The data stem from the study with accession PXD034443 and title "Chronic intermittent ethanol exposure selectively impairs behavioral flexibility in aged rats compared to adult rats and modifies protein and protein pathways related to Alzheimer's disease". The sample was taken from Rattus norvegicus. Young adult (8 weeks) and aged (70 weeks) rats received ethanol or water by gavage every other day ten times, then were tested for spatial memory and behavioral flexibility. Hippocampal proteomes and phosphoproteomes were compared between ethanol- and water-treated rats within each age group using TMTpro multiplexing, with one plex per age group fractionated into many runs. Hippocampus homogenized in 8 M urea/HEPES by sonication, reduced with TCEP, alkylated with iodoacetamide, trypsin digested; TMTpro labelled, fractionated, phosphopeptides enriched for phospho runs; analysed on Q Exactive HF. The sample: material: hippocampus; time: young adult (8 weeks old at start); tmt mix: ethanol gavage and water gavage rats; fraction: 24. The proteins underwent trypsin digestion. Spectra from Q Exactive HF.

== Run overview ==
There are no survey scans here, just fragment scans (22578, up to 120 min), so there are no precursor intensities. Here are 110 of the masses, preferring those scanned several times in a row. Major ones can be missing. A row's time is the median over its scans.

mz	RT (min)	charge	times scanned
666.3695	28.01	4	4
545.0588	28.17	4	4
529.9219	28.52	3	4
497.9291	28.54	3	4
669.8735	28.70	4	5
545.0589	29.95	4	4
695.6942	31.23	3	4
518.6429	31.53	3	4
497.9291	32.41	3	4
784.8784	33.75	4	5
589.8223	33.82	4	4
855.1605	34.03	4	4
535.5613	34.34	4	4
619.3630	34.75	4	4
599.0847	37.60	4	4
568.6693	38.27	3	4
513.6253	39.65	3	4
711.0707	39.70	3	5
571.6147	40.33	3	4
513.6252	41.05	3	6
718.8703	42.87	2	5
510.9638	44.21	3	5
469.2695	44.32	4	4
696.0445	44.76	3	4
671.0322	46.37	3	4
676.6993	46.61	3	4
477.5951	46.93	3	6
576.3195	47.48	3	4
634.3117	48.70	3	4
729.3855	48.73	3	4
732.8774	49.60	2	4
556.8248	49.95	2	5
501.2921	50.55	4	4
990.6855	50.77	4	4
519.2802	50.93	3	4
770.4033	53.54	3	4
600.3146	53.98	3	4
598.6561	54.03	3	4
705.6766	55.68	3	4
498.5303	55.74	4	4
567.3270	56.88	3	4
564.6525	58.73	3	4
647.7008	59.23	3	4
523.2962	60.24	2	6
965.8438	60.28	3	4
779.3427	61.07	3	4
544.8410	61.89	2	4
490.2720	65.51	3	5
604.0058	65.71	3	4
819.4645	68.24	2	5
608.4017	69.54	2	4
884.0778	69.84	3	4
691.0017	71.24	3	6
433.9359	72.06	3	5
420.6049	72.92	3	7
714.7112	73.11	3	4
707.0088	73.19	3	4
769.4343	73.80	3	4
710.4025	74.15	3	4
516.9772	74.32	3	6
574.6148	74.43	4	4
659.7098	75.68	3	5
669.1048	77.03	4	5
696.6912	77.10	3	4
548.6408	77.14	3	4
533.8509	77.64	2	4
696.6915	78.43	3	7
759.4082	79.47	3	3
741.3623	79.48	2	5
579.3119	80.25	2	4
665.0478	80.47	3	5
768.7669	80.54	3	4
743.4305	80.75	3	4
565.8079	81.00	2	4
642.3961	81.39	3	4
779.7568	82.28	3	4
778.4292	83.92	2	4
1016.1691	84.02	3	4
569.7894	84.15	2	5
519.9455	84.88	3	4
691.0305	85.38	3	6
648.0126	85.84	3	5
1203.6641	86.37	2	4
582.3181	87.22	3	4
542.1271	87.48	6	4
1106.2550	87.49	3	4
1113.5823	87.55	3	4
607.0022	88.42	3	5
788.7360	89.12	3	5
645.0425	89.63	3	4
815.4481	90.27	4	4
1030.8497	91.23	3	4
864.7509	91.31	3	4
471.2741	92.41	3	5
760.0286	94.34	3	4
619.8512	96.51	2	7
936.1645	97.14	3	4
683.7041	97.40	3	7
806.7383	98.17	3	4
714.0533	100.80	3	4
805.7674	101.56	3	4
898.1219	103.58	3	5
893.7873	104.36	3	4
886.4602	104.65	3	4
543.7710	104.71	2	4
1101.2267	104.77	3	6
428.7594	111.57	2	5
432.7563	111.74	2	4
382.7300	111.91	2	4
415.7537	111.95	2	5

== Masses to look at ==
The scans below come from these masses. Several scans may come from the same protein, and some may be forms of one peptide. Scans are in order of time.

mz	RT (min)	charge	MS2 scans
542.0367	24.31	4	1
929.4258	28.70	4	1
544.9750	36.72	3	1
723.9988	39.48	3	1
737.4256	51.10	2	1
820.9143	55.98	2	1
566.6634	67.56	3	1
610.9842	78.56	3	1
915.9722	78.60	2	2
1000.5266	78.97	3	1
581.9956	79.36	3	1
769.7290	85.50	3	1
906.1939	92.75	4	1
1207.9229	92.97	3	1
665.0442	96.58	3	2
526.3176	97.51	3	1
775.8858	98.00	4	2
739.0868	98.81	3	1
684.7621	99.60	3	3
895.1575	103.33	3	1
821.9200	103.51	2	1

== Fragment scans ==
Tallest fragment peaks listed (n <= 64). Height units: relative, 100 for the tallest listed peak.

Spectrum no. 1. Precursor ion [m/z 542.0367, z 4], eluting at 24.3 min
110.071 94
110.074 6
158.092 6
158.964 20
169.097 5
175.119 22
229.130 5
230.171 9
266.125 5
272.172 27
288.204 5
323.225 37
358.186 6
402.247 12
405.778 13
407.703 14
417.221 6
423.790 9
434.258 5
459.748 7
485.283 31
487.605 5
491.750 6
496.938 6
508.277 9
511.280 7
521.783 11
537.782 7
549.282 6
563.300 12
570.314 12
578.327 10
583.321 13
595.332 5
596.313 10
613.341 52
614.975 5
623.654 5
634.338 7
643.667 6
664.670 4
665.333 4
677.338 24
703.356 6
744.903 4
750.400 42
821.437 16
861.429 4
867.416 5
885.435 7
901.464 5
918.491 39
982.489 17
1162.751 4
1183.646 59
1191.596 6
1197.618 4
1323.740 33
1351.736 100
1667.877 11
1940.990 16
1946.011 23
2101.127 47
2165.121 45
Best hit: no peptide assigned

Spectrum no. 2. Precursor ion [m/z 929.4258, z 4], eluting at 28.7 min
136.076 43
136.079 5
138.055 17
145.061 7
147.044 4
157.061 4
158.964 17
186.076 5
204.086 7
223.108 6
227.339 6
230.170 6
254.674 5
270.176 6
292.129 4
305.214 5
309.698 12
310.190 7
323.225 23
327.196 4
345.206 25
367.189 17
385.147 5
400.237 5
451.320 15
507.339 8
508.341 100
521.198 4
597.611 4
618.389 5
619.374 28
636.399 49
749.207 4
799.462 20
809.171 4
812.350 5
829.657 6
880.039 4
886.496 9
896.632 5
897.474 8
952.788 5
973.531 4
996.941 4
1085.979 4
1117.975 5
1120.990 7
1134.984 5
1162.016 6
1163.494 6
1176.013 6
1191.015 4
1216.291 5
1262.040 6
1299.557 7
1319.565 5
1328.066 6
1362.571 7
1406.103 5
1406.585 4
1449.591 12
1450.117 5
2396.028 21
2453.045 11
Best hit: (+304.21)-SGGNSYGSSGSSYNTGSHGGYGAGSGGSSSYQGK(+304.21) (high)
Source protein: Interleukin enhancer-binding factor 3 (Ilf3, Q9JIL3)
What each peak is:
451.32 y1 +K(+304.21)
508.34 y2 +G
254.67 y2++
636.40 y3 +Q
799.46 y4 +Y
400.24 y4++
886.50 y5 +S
973.53 y6 +S
1134.98 b21++
1163.49 b22++ +G
1299.56 b26++
1328.07 b27++ +G
618.39 y3-H2O
619.37 y3-NH3
310.19 y3-NH3++
1262.04 b25-H2O++
1362.57 b28-H2O++
1406.10 b29-H2O++
1406.59 b29-NH3++
145.06 internal GS
292.13 internal YQ
136.08 imm Y
305.21 tag ion

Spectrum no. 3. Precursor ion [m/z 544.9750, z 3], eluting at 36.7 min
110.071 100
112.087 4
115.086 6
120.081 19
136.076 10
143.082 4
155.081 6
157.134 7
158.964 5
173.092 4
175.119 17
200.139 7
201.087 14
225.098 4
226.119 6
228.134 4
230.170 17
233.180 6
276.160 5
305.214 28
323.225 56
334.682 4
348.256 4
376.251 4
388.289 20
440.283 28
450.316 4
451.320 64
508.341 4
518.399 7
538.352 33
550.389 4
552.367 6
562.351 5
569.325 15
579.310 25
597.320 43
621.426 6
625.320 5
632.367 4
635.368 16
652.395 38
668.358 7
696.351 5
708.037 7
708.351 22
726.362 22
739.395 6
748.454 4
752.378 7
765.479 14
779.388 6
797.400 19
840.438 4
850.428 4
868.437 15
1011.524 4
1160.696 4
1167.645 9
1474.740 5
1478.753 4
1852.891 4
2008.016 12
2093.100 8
Best hit: (+304.21)-EYEAALNSK(+304.21) (very high)
Source protein: Lamin-B1 (Lmnb1, P70615)
What each peak is:
451.32 y1 +K(+304.21)
538.35 y2 +S
652.40 y3 +N
765.48 y4 +L
597.32 b2 +(+304.21)-EY
726.36 b3 +E
797.40 b4 +A
868.44 b5 +A
635.37 y3-NH3
748.45 y4-NH3
579.31 b2-H2O
708.35 b3-H2O
779.39 b4-H2O
850.43 b5-H2O
569.33 a2
840.44 a5
115.09 internal AA-CO
143.08 internal AA
173.09 internal EA-CO
200.14 internal LN-CO
201.09 internal EA
228.13 internal LN
136.08 imm Y
305.21 tag ion

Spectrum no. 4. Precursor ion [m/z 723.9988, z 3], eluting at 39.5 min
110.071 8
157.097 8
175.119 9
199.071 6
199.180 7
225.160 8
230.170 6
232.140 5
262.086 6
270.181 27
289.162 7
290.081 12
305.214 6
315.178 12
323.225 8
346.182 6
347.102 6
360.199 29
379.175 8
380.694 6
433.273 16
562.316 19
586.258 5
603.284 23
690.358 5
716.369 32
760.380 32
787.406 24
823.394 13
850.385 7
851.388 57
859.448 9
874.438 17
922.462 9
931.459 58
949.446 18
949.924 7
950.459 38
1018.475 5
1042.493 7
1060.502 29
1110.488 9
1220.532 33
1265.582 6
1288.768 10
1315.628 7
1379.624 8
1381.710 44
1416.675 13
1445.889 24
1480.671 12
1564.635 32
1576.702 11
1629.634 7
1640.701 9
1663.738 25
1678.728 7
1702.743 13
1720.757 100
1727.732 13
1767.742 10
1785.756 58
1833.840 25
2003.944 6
Best hit: (+304.21)-QEEC(+57.02)VC(+57.02)EGSALQDAGGR (very high)
Source protein: Protrudin (Zfyve27, Q6P7B7)
What each peak is:
175.12 y1 +R
232.14 y2 +G
289.16 y3 +G
360.20 y4 +A
603.28 y6 +QD
716.37 y7 +L
787.41 y8 +A
874.44 y9 +S
931.46 y10 +G
1060.50 y11 +E
1220.53 y12 +C(+57.02)
433.27 b1 +(+304.21)-Q
562.32 b2 +E
851.39 b4 +EC(+57.02)
950.46 b5 +V
1110.49 b6 +C(+57.02)
586.26 y6-NH3
1042.49 y11-H2O
1678.73 b12-NH3
823.39 a4
922.46 a5
347.10 internal C(+57.02)EG
305.21 tag ion

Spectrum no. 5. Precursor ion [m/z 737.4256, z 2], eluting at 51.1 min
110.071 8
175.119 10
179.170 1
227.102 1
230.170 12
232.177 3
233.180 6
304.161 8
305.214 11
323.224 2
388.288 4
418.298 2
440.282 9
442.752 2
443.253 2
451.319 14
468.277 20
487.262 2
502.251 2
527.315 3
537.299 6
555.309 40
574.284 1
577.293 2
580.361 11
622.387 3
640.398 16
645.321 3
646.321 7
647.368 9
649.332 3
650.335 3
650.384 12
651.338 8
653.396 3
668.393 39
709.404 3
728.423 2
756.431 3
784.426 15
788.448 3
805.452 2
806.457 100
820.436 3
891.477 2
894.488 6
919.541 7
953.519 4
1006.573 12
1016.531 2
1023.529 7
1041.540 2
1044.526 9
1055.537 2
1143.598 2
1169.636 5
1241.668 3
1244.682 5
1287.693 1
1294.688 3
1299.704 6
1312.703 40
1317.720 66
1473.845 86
Best hit: (+304.21)-YSIPEEK(+304.21) (very high)
Source protein: Calcium uptake protein 3, mitochondrial (Micu3, A0A8I6A2H6)
What each peak is:
451.32 y1 +K(+304.21)
580.36 y2 +E
709.40 y3 +E
806.46 y4 +P
919.54 y5 +I
1006.57 y6 +S
468.28 b1 +(+304.21)-Y
555.31 b2 +S
668.39 b3 +I
894.49 b5 +PE
1023.53 b6 +E
788.45 y4-H2O
537.30 b2-H2O
650.38 b3-H2O
440.28 a1
527.32 a2
640.40 a3
728.42 p-H2O++
1473.85 p
227.10 internal PE
305.21 tag ion

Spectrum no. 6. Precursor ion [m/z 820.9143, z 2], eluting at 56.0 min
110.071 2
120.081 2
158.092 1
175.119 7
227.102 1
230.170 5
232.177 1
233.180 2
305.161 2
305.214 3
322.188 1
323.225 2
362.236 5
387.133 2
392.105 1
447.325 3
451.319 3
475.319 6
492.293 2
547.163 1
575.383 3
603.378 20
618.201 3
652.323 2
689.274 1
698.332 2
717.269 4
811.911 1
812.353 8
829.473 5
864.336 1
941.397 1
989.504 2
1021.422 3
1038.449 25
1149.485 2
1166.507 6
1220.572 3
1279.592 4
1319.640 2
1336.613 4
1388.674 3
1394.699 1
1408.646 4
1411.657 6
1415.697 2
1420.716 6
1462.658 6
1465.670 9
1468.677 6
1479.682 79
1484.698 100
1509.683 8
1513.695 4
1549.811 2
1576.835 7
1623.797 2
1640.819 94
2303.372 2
Best hit: (+304.21)-GLQPEC(+57.02)C(+57.02)AVFR (very high)
Source protein: RAF proto-oncogene serine/threonine-protein kinase (Raf1, P11345)
What each peak is:
175.12 y1 +R
322.19 y2 +F
492.29 y4 +AV
652.32 y5 +C(+57.02)
812.35 y6 +C(+57.02)
941.40 y7 +E
1038.45 y8 +P
1166.51 y9 +Q
1279.59 y10 +L
362.24 b1 +(+304.21)-G
475.32 b2 +L
603.38 b3 +Q
829.47 b5 +PE
989.50 b6 +C(+57.02)
1220.57 b8 +C(+57.02)A
1319.64 b9 +V
158.09 y1-NH3
305.16 y2-NH3
1021.42 y8-NH3
1149.49 y9-NH3
447.33 a2
575.38 a3
811.91 p-H2O++
1640.82 p
387.13 internal PEC(+57.02)
392.11 internal C(+57.02)C(+57.02)A
547.16 internal PEC(+57.02)C(+57.02)
618.20 internal PEC(+57.02)C(+57.02)A
717.27 internal PEC(+57.02)C(+57.02)AV
120.08 imm F
305.21 tag ion

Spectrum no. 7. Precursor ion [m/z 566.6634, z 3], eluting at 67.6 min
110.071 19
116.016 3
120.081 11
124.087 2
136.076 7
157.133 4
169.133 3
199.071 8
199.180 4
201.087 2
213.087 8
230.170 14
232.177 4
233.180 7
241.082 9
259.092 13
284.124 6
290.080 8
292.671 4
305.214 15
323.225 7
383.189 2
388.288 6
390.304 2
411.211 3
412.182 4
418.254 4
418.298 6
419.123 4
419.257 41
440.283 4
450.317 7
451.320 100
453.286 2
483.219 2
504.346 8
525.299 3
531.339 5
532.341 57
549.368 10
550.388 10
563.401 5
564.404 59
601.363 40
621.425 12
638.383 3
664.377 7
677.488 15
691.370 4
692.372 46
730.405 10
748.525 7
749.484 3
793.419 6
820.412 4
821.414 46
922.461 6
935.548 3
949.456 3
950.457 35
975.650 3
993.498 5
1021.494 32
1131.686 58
Best hit: (+304.21)-NLC(+57.02)EEALLK(+304.21) (very high)
Source protein: Armadillo repeat-containing protein 1 (Armc1, A0A9K3Y717)
What each peak is:
451.32 y1 +K(+304.21)
564.40 y2 +L
677.49 y3 +L
748.53 y4 +A
419.26 b1 +(+304.21)-N
532.34 b2 +L
692.37 b3 +C(+57.02)
821.41 b4 +E
950.46 b5 +E
1021.49 b6 +A
504.35 a2
664.38 a3
793.42 a4
922.46 a5
993.50 a6
201.09 internal EA
241.08 internal EE-H2O
259.09 internal EE
290.08 internal C(+57.02)E
419.12 internal C(+57.02)EE
305.21 tag ion

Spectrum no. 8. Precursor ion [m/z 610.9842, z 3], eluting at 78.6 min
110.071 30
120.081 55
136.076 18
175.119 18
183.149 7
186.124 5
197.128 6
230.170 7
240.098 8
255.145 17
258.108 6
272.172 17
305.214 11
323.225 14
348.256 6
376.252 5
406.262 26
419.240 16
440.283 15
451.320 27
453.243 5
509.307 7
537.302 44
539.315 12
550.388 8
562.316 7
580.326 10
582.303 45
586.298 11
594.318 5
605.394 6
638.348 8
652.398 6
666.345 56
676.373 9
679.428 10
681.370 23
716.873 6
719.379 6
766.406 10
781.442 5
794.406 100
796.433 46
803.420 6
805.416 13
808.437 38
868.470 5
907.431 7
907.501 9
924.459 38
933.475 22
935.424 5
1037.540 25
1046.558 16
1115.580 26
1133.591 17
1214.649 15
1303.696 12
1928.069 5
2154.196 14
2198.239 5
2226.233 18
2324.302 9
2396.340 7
Best hit: (+304.21)-TMEQLENVYFPR (very high)
Source protein: Exocyst complex component 6 (Exoc6, O54923)
What each peak is:
175.12 y1 +R
272.17 y2 +P
419.24 y3 +F
582.30 y4 +Y
681.37 y5 +V
924.46 y7 +EN
1037.54 y8 +L
406.26 b1 +(+304.21)-T
537.30 b2 +M
666.35 b3 +E
794.41 b4 +Q
255.15 y2-NH3
907.43 y7-NH3
509.31 a2
638.35 a3
766.41 a4
240.10 internal EQ-H2O
258.11 internal EQ
120.08 imm F
136.08 imm Y
305.21 tag ion

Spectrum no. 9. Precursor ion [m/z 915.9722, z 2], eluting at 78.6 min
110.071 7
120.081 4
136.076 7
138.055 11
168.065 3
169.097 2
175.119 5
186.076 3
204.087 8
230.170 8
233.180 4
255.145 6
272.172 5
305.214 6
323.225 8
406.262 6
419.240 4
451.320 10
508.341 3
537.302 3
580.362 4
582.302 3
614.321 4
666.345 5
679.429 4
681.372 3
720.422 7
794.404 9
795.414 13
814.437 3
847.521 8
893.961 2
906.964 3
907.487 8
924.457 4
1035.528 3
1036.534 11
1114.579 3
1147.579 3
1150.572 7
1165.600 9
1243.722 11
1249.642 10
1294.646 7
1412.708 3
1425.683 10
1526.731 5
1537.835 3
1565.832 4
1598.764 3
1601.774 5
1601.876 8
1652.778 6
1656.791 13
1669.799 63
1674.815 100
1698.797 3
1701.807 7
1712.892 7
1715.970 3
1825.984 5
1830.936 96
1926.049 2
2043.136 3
Same neutral mass as scan 8, at another charge and at about the same time. The peaks in common include that scan's b3, b4, y1, y2, y3, y4, y5 and y7.
Best hit: (+304.21)-TMEQLENVYFPR (very high)
Source protein: Exocyst complex component 6 (Exoc6, O54923)
What each peak is:
175.12 y1 +R
272.17 y2 +P
419.24 y3 +F
582.30 y4 +Y
681.37 y5 +V
795.41 y6 +N
924.46 y7 +E
1165.60 y9 +QL
1294.65 y10 +E
1425.68 y11 +M
406.26 b1 +(+304.21)-T
537.30 b2 +M
666.35 b3 +E
794.40 b4 +Q
907.49 b5 +L
1036.53 b6 +E
1150.57 b7 +N
1249.64 b8 +V
1412.71 b9 +Y
255.15 y2-NH3
1147.58 y9-H2O
906.96 p-H2O++
1830.94 p
120.08 imm F
136.08 imm Y
305.21 tag ion

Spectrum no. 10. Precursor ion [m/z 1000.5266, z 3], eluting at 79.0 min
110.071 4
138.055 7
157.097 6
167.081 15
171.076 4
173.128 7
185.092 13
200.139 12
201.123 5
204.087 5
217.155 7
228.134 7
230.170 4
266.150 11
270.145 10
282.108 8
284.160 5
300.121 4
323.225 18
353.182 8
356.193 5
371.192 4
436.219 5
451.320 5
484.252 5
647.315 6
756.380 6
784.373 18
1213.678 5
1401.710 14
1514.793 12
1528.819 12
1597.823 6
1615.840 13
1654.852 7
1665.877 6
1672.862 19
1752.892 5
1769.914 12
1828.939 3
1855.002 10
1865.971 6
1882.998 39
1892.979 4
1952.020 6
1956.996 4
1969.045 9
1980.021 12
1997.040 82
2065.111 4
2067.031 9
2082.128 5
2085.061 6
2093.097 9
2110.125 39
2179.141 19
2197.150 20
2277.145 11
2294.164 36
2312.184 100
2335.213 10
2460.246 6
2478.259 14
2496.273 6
Best hit: (+304.21)-NLQQYHPTDITGPLNLSDPSVSTVV (very high)
Source protein: Isoform E of Glutamate receptor ionotropic, NMDA 1 (Grin1, P35439-5)
What each peak is:
217.16 y2 +VV
1401.71 b9
1514.79 b10 +I
1615.84 b11 +T
1672.86 b12 +G
1769.91 b13 +P
1883.00 b14 +L
1997.04 b15 +N
2110.13 b16 +L
2197.15 b17 +S
2312.18 b18 +D
2496.27 b20 +PS
1597.82 b11-H2O
1654.85 b12-H2O
1752.89 b13-NH3
1865.97 b14-NH3
1980.02 b15-NH3
2093.10 b16-NH3
2179.14 b17-H2O
2294.16 b18-H2O
2478.26 b20-H2O
1855.00 a14
1969.05 a15
2082.13 a16
157.10 internal PS-CO
167.08 internal PS-H2O
173.13 internal LS-CO
185.09 internal PS
200.14 internal LN-CO
201.12 internal LS
228.13 internal LN
266.15 internal PSV-H2O
282.11 internal SDP-H2O
284.16 internal PSV
300.12 internal SDP
371.19 internal PSVS
110.07 imm H

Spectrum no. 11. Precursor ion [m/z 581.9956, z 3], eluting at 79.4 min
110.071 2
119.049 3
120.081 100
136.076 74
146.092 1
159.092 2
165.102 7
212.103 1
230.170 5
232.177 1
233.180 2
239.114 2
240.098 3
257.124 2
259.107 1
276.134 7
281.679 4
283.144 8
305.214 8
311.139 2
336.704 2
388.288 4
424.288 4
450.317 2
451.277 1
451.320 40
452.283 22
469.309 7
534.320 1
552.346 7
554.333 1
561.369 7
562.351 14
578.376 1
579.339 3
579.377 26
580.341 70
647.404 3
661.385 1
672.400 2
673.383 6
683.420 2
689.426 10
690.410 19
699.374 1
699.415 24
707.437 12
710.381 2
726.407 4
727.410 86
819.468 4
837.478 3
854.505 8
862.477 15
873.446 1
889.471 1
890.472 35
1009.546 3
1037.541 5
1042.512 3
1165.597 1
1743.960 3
Best hit: (+304.21)-FQFYFQQK(+304.21) (very high)
Source protein: Choline/ethanolamine kinase (Chkb, O54783)
What each peak is:
451.32 y1 +K(+304.21)
579.38 y2 +Q
707.44 y3 +Q
854.51 y4 +F
452.28 b1 +(+304.21)-F
580.34 b2 +Q
727.41 b3 +F
890.47 b4 +Y
1037.54 b5 +F
1165.60 b6 +Q
561.37 y2-H2O
562.35 y2-NH3
281.68 y2-NH3++
689.43 y3-H2O
690.41 y3-NH3
837.48 y4-NH3
710.38 b3-NH3
873.45 b4-NH3
424.29 a1
552.35 a2
699.42 a3
862.48 a4
1009.55 a5
1743.96 p
257.12 internal QQ
276.13 internal QF
283.14 internal FY-CO
311.14 internal FY
120.08 imm F
136.08 imm Y
305.21 tag ion

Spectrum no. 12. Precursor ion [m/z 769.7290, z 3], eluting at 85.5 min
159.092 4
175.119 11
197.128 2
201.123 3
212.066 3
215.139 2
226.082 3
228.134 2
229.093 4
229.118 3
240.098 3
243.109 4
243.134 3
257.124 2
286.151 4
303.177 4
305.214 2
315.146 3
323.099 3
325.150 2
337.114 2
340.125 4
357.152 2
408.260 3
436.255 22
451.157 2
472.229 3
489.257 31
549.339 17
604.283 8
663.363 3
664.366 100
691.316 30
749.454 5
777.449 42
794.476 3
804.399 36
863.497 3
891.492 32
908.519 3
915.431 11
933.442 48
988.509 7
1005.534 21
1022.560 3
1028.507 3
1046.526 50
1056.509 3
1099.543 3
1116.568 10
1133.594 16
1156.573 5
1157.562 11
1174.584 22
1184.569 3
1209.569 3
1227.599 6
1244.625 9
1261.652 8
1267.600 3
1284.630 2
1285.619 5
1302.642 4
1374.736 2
Best hit: (+304.21)-MLDINNQQLELSDWQR (very high)
Source protein: Agrin (Agrn, P25304)
What each peak is:
175.12 y1 +R
303.18 y2 +Q
489.26 y3 +W
604.28 y4 +D
691.32 y5 +S
804.40 y6 +L
933.44 y7 +E
1046.53 y8 +L
1174.58 y9 +Q
1302.64 y10 +Q
436.26 b1 +(+304.21)-M
549.34 b2 +L
664.37 b3 +D
777.45 b4 +I
891.49 b5 +N
1005.53 b6 +N
1133.59 b7 +Q
1261.65 b8 +Q
1374.74 b9 +L
286.15 y2-NH3
472.23 y3-NH3
915.43 y7-H2O
1028.51 y8-H2O
1156.57 y9-H2O
1157.56 y9-NH3
1284.63 y10-H2O
1285.62 y10-NH3
988.51 b6-NH3
1116.57 b7-NH3
1244.63 b8-NH3
408.26 a1
749.45 a4
863.50 a5
201.12 internal LS
215.14 internal LE-CO
228.13 internal IN
229.09 internal NN
229.12 internal LD
243.11 internal NQ
243.13 internal LE
257.12 internal QQ
315.15 internal WQ
357.15 internal NNQ
159.09 imm W
305.21 tag ion

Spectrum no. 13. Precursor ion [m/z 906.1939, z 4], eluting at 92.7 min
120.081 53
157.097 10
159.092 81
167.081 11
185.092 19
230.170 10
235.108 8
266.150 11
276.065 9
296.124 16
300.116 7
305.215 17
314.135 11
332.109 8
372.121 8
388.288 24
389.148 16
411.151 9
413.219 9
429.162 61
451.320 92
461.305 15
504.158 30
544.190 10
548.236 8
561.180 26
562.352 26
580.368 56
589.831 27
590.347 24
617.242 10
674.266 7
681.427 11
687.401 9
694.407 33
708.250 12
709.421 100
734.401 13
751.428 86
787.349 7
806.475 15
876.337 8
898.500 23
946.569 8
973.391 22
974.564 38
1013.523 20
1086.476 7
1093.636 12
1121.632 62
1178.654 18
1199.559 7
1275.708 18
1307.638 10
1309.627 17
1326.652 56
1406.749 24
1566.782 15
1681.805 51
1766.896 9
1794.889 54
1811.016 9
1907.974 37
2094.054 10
Best hit: FK(+304.21)EPPAFGPMC(+57.02)DLLWSDPSEDFGNEK(+304.21) (very high)
Source protein: Serine/threonine-protein phosphatase 2B catalytic subunit beta isoform (Ppp3cb, P20651)
What each peak is:
451.32 y1 +K(+304.21)
694.41 y3 +NE
751.43 y4 +G
898.50 y5 +F
1013.52 y6 +D
1326.65 y9 +PSE
709.42 b3 +FK(+304.21)E
806.48 b4 +P
974.56 b6 +PA
1121.63 b7 +F
1178.65 b8 +G
589.83 b8++
1275.71 b9 +P
1406.75 b10 +M
1566.78 b11 +C(+57.02)
1681.81 b12 +D
1794.89 b13 +L
1907.97 b14 +L
2094.05 b15 +W
562.35 y2-H2O
734.40 y4-NH3
1309.63 y9-NH3
681.43 a3
946.57 a6
1093.64 a7
1766.90 a13
157.10 internal PS-CO
167.08 internal PS-H2O
185.09 internal PS
266.15 internal PPA
276.07 internal C(+57.02)D
296.12 internal PSE-H2O
314.14 internal PSE
332.11 internal SED
389.15 internal C(+57.02)DL
413.22 internal PPAF
429.16 internal DPSE
504.16 internal PMC(+57.02)D
617.24 internal PMC(+57.02)DL
120.08 imm F
159.09 imm W
305.22 tag ion

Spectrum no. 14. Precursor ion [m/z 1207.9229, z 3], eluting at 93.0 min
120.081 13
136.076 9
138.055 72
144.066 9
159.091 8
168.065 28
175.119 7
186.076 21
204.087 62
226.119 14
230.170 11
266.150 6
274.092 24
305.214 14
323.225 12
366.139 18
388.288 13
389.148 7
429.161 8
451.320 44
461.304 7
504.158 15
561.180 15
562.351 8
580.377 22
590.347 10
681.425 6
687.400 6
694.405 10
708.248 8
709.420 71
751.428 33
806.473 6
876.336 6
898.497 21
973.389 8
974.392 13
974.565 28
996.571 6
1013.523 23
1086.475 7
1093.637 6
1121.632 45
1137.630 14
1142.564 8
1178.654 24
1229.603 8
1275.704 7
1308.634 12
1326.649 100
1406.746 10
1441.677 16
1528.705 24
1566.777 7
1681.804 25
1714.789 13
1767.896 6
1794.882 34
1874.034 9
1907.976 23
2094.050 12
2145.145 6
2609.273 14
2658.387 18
Same neutral mass as scan 13, in a different charge state and at about the same time. Shared peaks include scan 13's b14, b15, y1, y3, y4, y5, y6 and y9.
Best hit: FK(+304.21)EPPAFGPMC(+57.02)DLLWSDPSEDFGNEK(+304.21) (very high)
Source protein: Serine/threonine-protein phosphatase 2B catalytic subunit beta isoform (Ppp3cb, P20651)
What each peak is:
451.32 y1 +K(+304.21)
694.41 y3 +NE
751.43 y4 +G
898.50 y5 +F
1013.52 y6 +D
1142.56 y7 +E
1229.60 y8 +S
1326.65 y9 +P
1441.68 y10 +D
1528.71 y11 +S
1714.79 y12 +W
580.38 b2 +FK(+304.21)
709.42 b3 +E
806.47 b4 +P
974.57 b6 +PA
1121.63 b7 +F
1178.65 b8 +G
1275.70 b9 +P
1406.75 b10 +M
1566.78 b11 +C(+57.02)
1681.80 b12 +D
1794.88 b13 +L
1907.98 b14 +L
2094.05 b15 +W
562.35 y2-H2O
1308.63 y9-H2O
681.43 a3
1093.64 a7
266.15 internal PPA
389.15 internal C(+57.02)DL
429.16 internal DPSE
504.16 internal PMC(+57.02)D
120.08 imm F
159.09 imm W
305.21 tag ion

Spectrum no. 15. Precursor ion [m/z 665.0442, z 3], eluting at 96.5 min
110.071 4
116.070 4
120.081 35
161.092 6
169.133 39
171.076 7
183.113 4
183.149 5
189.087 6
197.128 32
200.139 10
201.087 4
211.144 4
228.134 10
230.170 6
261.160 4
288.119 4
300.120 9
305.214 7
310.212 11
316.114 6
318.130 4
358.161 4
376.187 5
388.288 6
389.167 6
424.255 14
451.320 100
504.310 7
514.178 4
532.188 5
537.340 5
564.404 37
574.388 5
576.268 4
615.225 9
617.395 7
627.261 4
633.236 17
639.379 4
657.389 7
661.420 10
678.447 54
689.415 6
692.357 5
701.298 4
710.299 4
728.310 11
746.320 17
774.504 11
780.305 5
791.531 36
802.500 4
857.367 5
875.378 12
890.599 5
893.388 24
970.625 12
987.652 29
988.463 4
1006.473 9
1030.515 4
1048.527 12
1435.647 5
Best hit: TSEAEDIFIPVLNIK(+304.21) (very high)
Source protein: Exopolyphosphatase PRUNE1 (Prune1, Q6AYG3)
What each peak is:
451.32 y1 +K(+304.21)
564.40 y2 +I
678.45 y3 +N
791.53 y4 +L
890.60 y5 +V
987.65 y6 +P
189.09 b2 +TS
318.13 b3 +E
389.17 b4 +A
633.24 b6 +ED
746.32 b7 +I
893.39 b8 +F
1006.47 b9 +I
661.42 y3-NH3
774.50 y4-NH3
970.63 y6-NH3
171.08 b2-H2O
300.12 b3-H2O
615.23 b6-H2O
728.31 b7-H2O
875.38 b8-H2O
988.46 b9-H2O
161.09 a2
169.13 internal PV-CO
183.15 internal IP-CO
197.13 internal PV
200.14 internal LN-CO
201.09 internal EA
211.14 internal IP
228.13 internal LN
261.16 internal IF
288.12 internal SEA
310.21 internal IPV
316.11 internal AED
358.16 internal EDI
376.19 internal DIF
424.26 internal PVLN
537.34 internal PVLNI
120.08 imm F
305.21 tag ion

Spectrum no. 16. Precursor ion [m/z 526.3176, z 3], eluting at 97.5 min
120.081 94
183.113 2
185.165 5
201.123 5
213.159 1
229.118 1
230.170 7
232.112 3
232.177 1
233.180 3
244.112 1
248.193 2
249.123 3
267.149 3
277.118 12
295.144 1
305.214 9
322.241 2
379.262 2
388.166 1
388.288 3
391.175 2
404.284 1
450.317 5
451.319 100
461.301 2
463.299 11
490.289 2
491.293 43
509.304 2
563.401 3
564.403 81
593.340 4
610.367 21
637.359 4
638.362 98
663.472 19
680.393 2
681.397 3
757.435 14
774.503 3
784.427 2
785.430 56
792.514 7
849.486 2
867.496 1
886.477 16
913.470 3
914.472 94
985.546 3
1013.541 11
Best hit: (+304.21)-WFFEVLK(+304.21) (very high)
Source protein: TLC domain containing 4 (Tlcd4, D4AAE5)
What each peak is:
451.32 y1 +K(+304.21)
564.40 y2 +L
663.47 y3 +V
792.51 y4 +E
491.29 b1 +(+304.21)-W
638.36 b2 +F
785.43 b3 +F
914.47 b4 +E
1013.54 b5 +V
774.50 y4-H2O
463.30 a1
610.37 a2
757.44 a3
886.48 a4
985.55 a5
185.17 internal VL-CO
201.12 internal EV-CO
213.16 internal VL
229.12 internal EV
249.12 internal FE-CO
267.15 internal FF-CO
277.12 internal FE
295.14 internal FF
120.08 imm F
305.21 tag ion

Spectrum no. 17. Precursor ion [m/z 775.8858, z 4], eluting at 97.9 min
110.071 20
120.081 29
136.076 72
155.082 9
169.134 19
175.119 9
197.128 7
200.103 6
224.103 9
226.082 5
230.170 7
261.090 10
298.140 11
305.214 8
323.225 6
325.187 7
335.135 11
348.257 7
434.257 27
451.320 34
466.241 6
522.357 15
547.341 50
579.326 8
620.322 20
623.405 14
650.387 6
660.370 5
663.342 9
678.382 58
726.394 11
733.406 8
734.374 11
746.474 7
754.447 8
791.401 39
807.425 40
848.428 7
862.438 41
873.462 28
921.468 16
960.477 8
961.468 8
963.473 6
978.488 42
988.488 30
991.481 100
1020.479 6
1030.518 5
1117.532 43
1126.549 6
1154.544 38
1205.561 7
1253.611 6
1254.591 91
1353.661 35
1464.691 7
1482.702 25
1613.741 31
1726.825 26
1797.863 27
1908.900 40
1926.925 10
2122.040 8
Best hit: (+304.21)-ELMENGPVQALMEVHEDFFLYQR selected as M+1 (very high)
Source protein: Tubulointerstitial nephritis antigen-like (Tinagl1, Q9EQT5)
What each peak is:
175.12 y1 +R
466.24 y3 +YQ
579.33 y4 +L
726.39 y5 +F
873.46 y6 +F
988.49 y7 +D
1117.53 y8 +E
1254.59 y9 +H
1353.66 y10 +V
1482.70 y11 +E
1613.74 y12 +M
1726.83 y13 +L
1797.86 y14 +A
963.47 y15++ +Q
2122.04 y17 +PV
434.26 b1 +(+304.21)-E
547.34 b2 +L
678.38 b3 +M
807.43 b4 +E
921.47 b5 +N
978.49 b6 +G
1464.69 y11-H2O
1908.90 y15-NH3
660.37 b3-H2O
960.48 b6-H2O
961.47 b6-NH3
650.39 a3
155.08 internal GP
169.13 internal PV-CO
197.13 internal PV
200.10 internal QA
261.09 internal ME
325.19 internal PVQ
110.07 imm H
120.08 imm F
136.08 imm Y
305.21 tag ion

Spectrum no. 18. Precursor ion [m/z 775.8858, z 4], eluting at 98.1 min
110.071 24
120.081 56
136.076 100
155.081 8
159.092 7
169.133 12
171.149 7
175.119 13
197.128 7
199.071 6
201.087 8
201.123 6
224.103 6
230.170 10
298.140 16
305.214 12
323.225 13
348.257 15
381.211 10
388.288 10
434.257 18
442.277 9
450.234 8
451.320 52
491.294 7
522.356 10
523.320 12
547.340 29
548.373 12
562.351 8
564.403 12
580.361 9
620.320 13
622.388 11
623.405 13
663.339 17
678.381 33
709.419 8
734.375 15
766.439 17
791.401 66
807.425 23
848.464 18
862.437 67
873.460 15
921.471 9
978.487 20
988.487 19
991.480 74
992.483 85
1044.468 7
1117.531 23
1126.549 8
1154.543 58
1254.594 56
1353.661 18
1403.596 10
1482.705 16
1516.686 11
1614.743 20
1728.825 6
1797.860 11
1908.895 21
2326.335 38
Best hit: (+304.21)-ELMENGPVQALMEVHEDFFLYQR selected as M+1 (very high)
Source protein: Tubulointerstitial nephritis antigen-like (Tinagl1, Q9EQT5)
What each peak is:
175.12 y1 +R
873.46 y6
988.49 y7 +D
1117.53 y8 +E
1254.59 y9 +H
1353.66 y10 +V
1482.71 y11 +E
1797.86 y14 +ALM
434.26 b1 +(+304.21)-E
547.34 b2 +L
678.38 b3 +M
807.43 b4 +E
921.47 b5 +N
978.49 b6 +G
1908.90 y15-NH3
110.07 imm H
120.08 imm F
136.08 imm Y
305.21 tag ion

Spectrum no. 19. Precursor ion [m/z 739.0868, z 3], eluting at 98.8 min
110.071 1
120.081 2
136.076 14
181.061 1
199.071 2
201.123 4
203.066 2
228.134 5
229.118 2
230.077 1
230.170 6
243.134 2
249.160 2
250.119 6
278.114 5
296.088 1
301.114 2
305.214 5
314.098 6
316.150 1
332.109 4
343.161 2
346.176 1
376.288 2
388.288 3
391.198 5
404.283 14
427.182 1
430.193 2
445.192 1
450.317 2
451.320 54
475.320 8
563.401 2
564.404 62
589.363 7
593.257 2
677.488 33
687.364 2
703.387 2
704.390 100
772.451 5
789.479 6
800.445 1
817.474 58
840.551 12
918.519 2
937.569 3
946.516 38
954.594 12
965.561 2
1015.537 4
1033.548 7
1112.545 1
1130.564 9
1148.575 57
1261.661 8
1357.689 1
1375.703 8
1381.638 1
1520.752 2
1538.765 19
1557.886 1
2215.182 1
Best hit: (+304.21)-VANDIESDINYLLK(+304.21) (very high)
Source protein: Angiotensin-converting enzyme (Ace, P47820)
What each peak is:
451.32 y1 +K(+304.21)
564.40 y2 +L
677.49 y3 +L
840.55 y4 +Y
954.59 y5 +N
404.28 b1 +(+304.21)-V
475.32 b2 +A
589.36 b3 +N
704.39 b4 +D
817.47 b5 +I
946.52 b6 +E
1033.55 b7 +S
1148.58 b8 +D
1261.66 b9 +I
1375.70 b10 +N
1538.77 b11 +Y
937.57 y5-NH3
687.36 b4-NH3
800.45 b5-NH3
1015.54 b7-H2O
1130.56 b8-H2O
1357.69 b10-H2O
1520.75 b11-H2O
376.29 a1
789.48 a5
918.52 a6
201.12 internal DI-CO
203.07 internal SD
228.13 internal IN
229.12 internal DI
230.08 internal ND
243.13 internal IE
250.12 internal NY-CO
278.11 internal NY
301.11 internal AND
314.10 internal ESD-H2O
316.15 internal SDI
332.11 internal ESD
343.16 internal NDI
391.20 internal INY
430.19 internal SDIN
445.19 internal DIES
136.08 imm Y
305.21 tag ion

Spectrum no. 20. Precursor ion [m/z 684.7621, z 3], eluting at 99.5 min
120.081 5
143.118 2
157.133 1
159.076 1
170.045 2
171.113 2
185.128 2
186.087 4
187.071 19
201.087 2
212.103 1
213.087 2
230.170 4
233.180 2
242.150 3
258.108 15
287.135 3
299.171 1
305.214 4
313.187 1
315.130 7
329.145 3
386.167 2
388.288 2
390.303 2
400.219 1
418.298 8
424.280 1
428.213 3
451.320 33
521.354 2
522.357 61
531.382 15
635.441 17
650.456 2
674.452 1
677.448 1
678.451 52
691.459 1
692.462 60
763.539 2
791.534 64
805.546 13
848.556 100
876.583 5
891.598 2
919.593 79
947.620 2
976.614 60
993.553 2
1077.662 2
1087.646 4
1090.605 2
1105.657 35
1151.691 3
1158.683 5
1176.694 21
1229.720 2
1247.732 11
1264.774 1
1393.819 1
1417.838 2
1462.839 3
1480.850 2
Best hit: (+304.21)-ILFLGAGEAALGIAK(+304.21) (very high)
Source protein: Malic enzyme (Me2, A0A0G2K502)
What each peak is:
451.32 y1 +K(+304.21)
522.36 y2 +A
635.44 y3 +I
692.46 y4 +G
805.55 y5 +L
876.58 y6 +A
947.62 y7 +A
418.30 b1 +(+304.21)-I
531.38 b2 +L
678.45 b3 +F
791.53 b4 +L
848.56 b5 +G
919.59 b6 +A
976.61 b7 +G
1105.66 b8 +E
1176.69 b9 +A
1247.73 b10 +A
1417.84 b12 +LG
674.45 y4-H2O
1087.65 b8-H2O
1158.68 b9-H2O
1229.72 b10-H2O
390.30 a1
650.46 a3
763.54 a4
891.60 a6
1077.66 a8
143.12 internal LG-CO
157.13 internal AL-CO
159.08 internal GE-CO
171.11 internal LG
185.13 internal AL
186.09 internal GAG
187.07 internal GE
201.09 internal EA
242.15 internal LGA
258.11 internal AGE
299.17 internal LGAG
313.19 internal AALG
315.13 internal GAGE
329.15 internal AGEA
120.08 imm F
305.21 tag ion

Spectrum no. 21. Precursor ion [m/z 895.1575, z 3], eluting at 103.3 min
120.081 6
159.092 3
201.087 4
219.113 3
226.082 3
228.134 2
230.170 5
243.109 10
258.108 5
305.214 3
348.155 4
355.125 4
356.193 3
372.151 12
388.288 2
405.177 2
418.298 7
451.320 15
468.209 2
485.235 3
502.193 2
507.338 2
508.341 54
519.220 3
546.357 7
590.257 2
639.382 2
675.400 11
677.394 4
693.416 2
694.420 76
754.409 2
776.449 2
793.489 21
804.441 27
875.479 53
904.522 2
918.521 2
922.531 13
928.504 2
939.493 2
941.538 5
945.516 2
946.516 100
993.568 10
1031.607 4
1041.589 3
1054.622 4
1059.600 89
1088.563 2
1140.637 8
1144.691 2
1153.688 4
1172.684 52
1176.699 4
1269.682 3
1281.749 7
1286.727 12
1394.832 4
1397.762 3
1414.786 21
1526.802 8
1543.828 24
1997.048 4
Best hit: (+304.21)-LQEEAALINQEFAEVWGK(+304.21) (very high)
Source protein: Angiotensin-converting enzyme (Ace, P47820)
What each peak is:
451.32 y1 +K(+304.21)
508.34 y2 +G
694.42 y3 +W
793.49 y4 +V
922.53 y5 +E
993.57 y6 +A
1140.64 y7 +F
1269.68 y8 +E
418.30 b1 +(+304.21)-L
546.36 b2 +Q
675.40 b3 +E
804.44 b4 +E
875.48 b5 +A
946.52 b6 +A
1059.60 b7 +L
1172.68 b8 +I
1286.73 b9 +N
1414.79 b10 +Q
1543.83 b11 +E
677.39 y3-NH3
904.52 y5-H2O
928.50 b6-H2O
1041.59 b7-H2O
1526.80 b11-NH3
776.45 a4
918.52 a6
1031.61 a7
1144.69 a8
201.09 internal EA
219.11 internal FA
228.13 internal IN
243.11 internal NQ
258.11 internal QE
348.16 internal EFA
356.19 internal INQ
372.15 internal NQE
405.18 internal QEF
485.24 internal INQE
519.22 internal NQEF
120.08 imm F
159.09 imm W
305.21 tag ion

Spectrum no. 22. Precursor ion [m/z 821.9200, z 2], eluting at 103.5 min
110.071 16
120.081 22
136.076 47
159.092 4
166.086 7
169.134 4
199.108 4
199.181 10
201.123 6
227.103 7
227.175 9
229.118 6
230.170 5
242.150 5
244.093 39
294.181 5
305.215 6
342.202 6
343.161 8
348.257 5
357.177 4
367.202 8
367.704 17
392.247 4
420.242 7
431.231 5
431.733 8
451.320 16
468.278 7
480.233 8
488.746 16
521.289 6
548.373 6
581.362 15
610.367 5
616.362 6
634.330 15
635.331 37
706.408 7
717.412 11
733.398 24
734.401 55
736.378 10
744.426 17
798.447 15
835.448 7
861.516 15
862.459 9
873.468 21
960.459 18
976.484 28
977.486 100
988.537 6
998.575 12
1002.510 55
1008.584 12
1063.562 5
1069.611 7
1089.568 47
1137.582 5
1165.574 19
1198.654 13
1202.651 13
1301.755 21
Best hit: (+304.21)-YLYEEYLQAF (very high)
Source protein: ATP-binding cassette sub-family D member 3 (Abcd3, P16970)
What each peak is:
166.09 y1 +F
468.28 b1 +(+304.21)-Y
581.36 b2 +L
744.43 b3 +Y
873.47 b4 +E
1002.51 b5 +E
1165.57 b6 +Y
1137.58 a6
120.08 imm F
136.08 imm Y
305.22 tag ion

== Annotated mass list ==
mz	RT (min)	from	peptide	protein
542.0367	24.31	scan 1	unassigned	-
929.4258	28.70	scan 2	(+304.21)-SGGNSYGSSGSSYNTGSHGGYGAGSGGSSSYQGK(+304.21)	Ilf3
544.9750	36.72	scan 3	(+304.21)-EYEAALNSK(+304.21)	Lmnb1
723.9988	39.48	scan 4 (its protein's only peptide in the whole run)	(+304.21)-QEEC(+57.02)VC(+57.02)EGSALQDAGGR	Zfyve27 (rests on one peptide)
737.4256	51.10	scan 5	(+304.21)-YSIPEEK(+304.21)	Micu3
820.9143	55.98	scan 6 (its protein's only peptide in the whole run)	(+304.21)-GLQPEC(+57.02)C(+57.02)AVFR	Raf1 (rests on one peptide)
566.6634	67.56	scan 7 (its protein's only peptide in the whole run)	(+304.21)-NLC(+57.02)EEALLK(+304.21)	Armc1 (rests on one peptide)
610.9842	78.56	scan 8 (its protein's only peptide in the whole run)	(+304.21)-TMEQLENVYFPR	Exoc6 (rests on one peptide)
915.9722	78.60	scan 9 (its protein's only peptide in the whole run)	(+304.21)-TMEQLENVYFPR	Exoc6 (rests on one peptide)
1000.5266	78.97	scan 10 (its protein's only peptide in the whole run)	(+304.21)-NLQQYHPTDITGPLNLSDPSVSTVV	Grin1 (rests on one peptide)
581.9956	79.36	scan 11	(+304.21)-FQFYFQQK(+304.21)	Chkb
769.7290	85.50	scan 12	(+304.21)-MLDINNQQLELSDWQR	Agrn
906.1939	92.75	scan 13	FK(+304.21)EPPAFGPMC(+57.02)DLLWSDPSEDFGNEK(+304.21)	Ppp3cb
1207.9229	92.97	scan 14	FK(+304.21)EPPAFGPMC(+57.02)DLLWSDPSEDFGNEK(+304.21)	Ppp3cb
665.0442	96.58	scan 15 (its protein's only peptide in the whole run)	TSEAEDIFIPVLNIK(+304.21)	Prune1 (rests on one peptide)
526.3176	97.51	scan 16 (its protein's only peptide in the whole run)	(+304.21)-WFFEVLK(+304.21)	Tlcd4 (rests on one peptide)
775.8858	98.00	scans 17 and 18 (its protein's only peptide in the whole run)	(+304.21)-ELMENGPVQALMEVHEDFFLYQR selected as M+1	Tinagl1 (rests on one peptide)
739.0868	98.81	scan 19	(+304.21)-VANDIESDINYLLK(+304.21)	Ace
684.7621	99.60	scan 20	(+304.21)-ILFLGAGEAALGIAK(+304.21)	Me2
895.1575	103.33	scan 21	(+304.21)-LQEEAALINQEFAEVWGK(+304.21)	Ace
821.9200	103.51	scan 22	(+304.21)-YLYEEYLQAF	Abcd3

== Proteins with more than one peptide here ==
- Scans 19 and 21: 2 peptides of Angiotensin-converting enzyme (Ace, P47820). These scans cover residues 88-105 and 449-462 of its 1313 residues.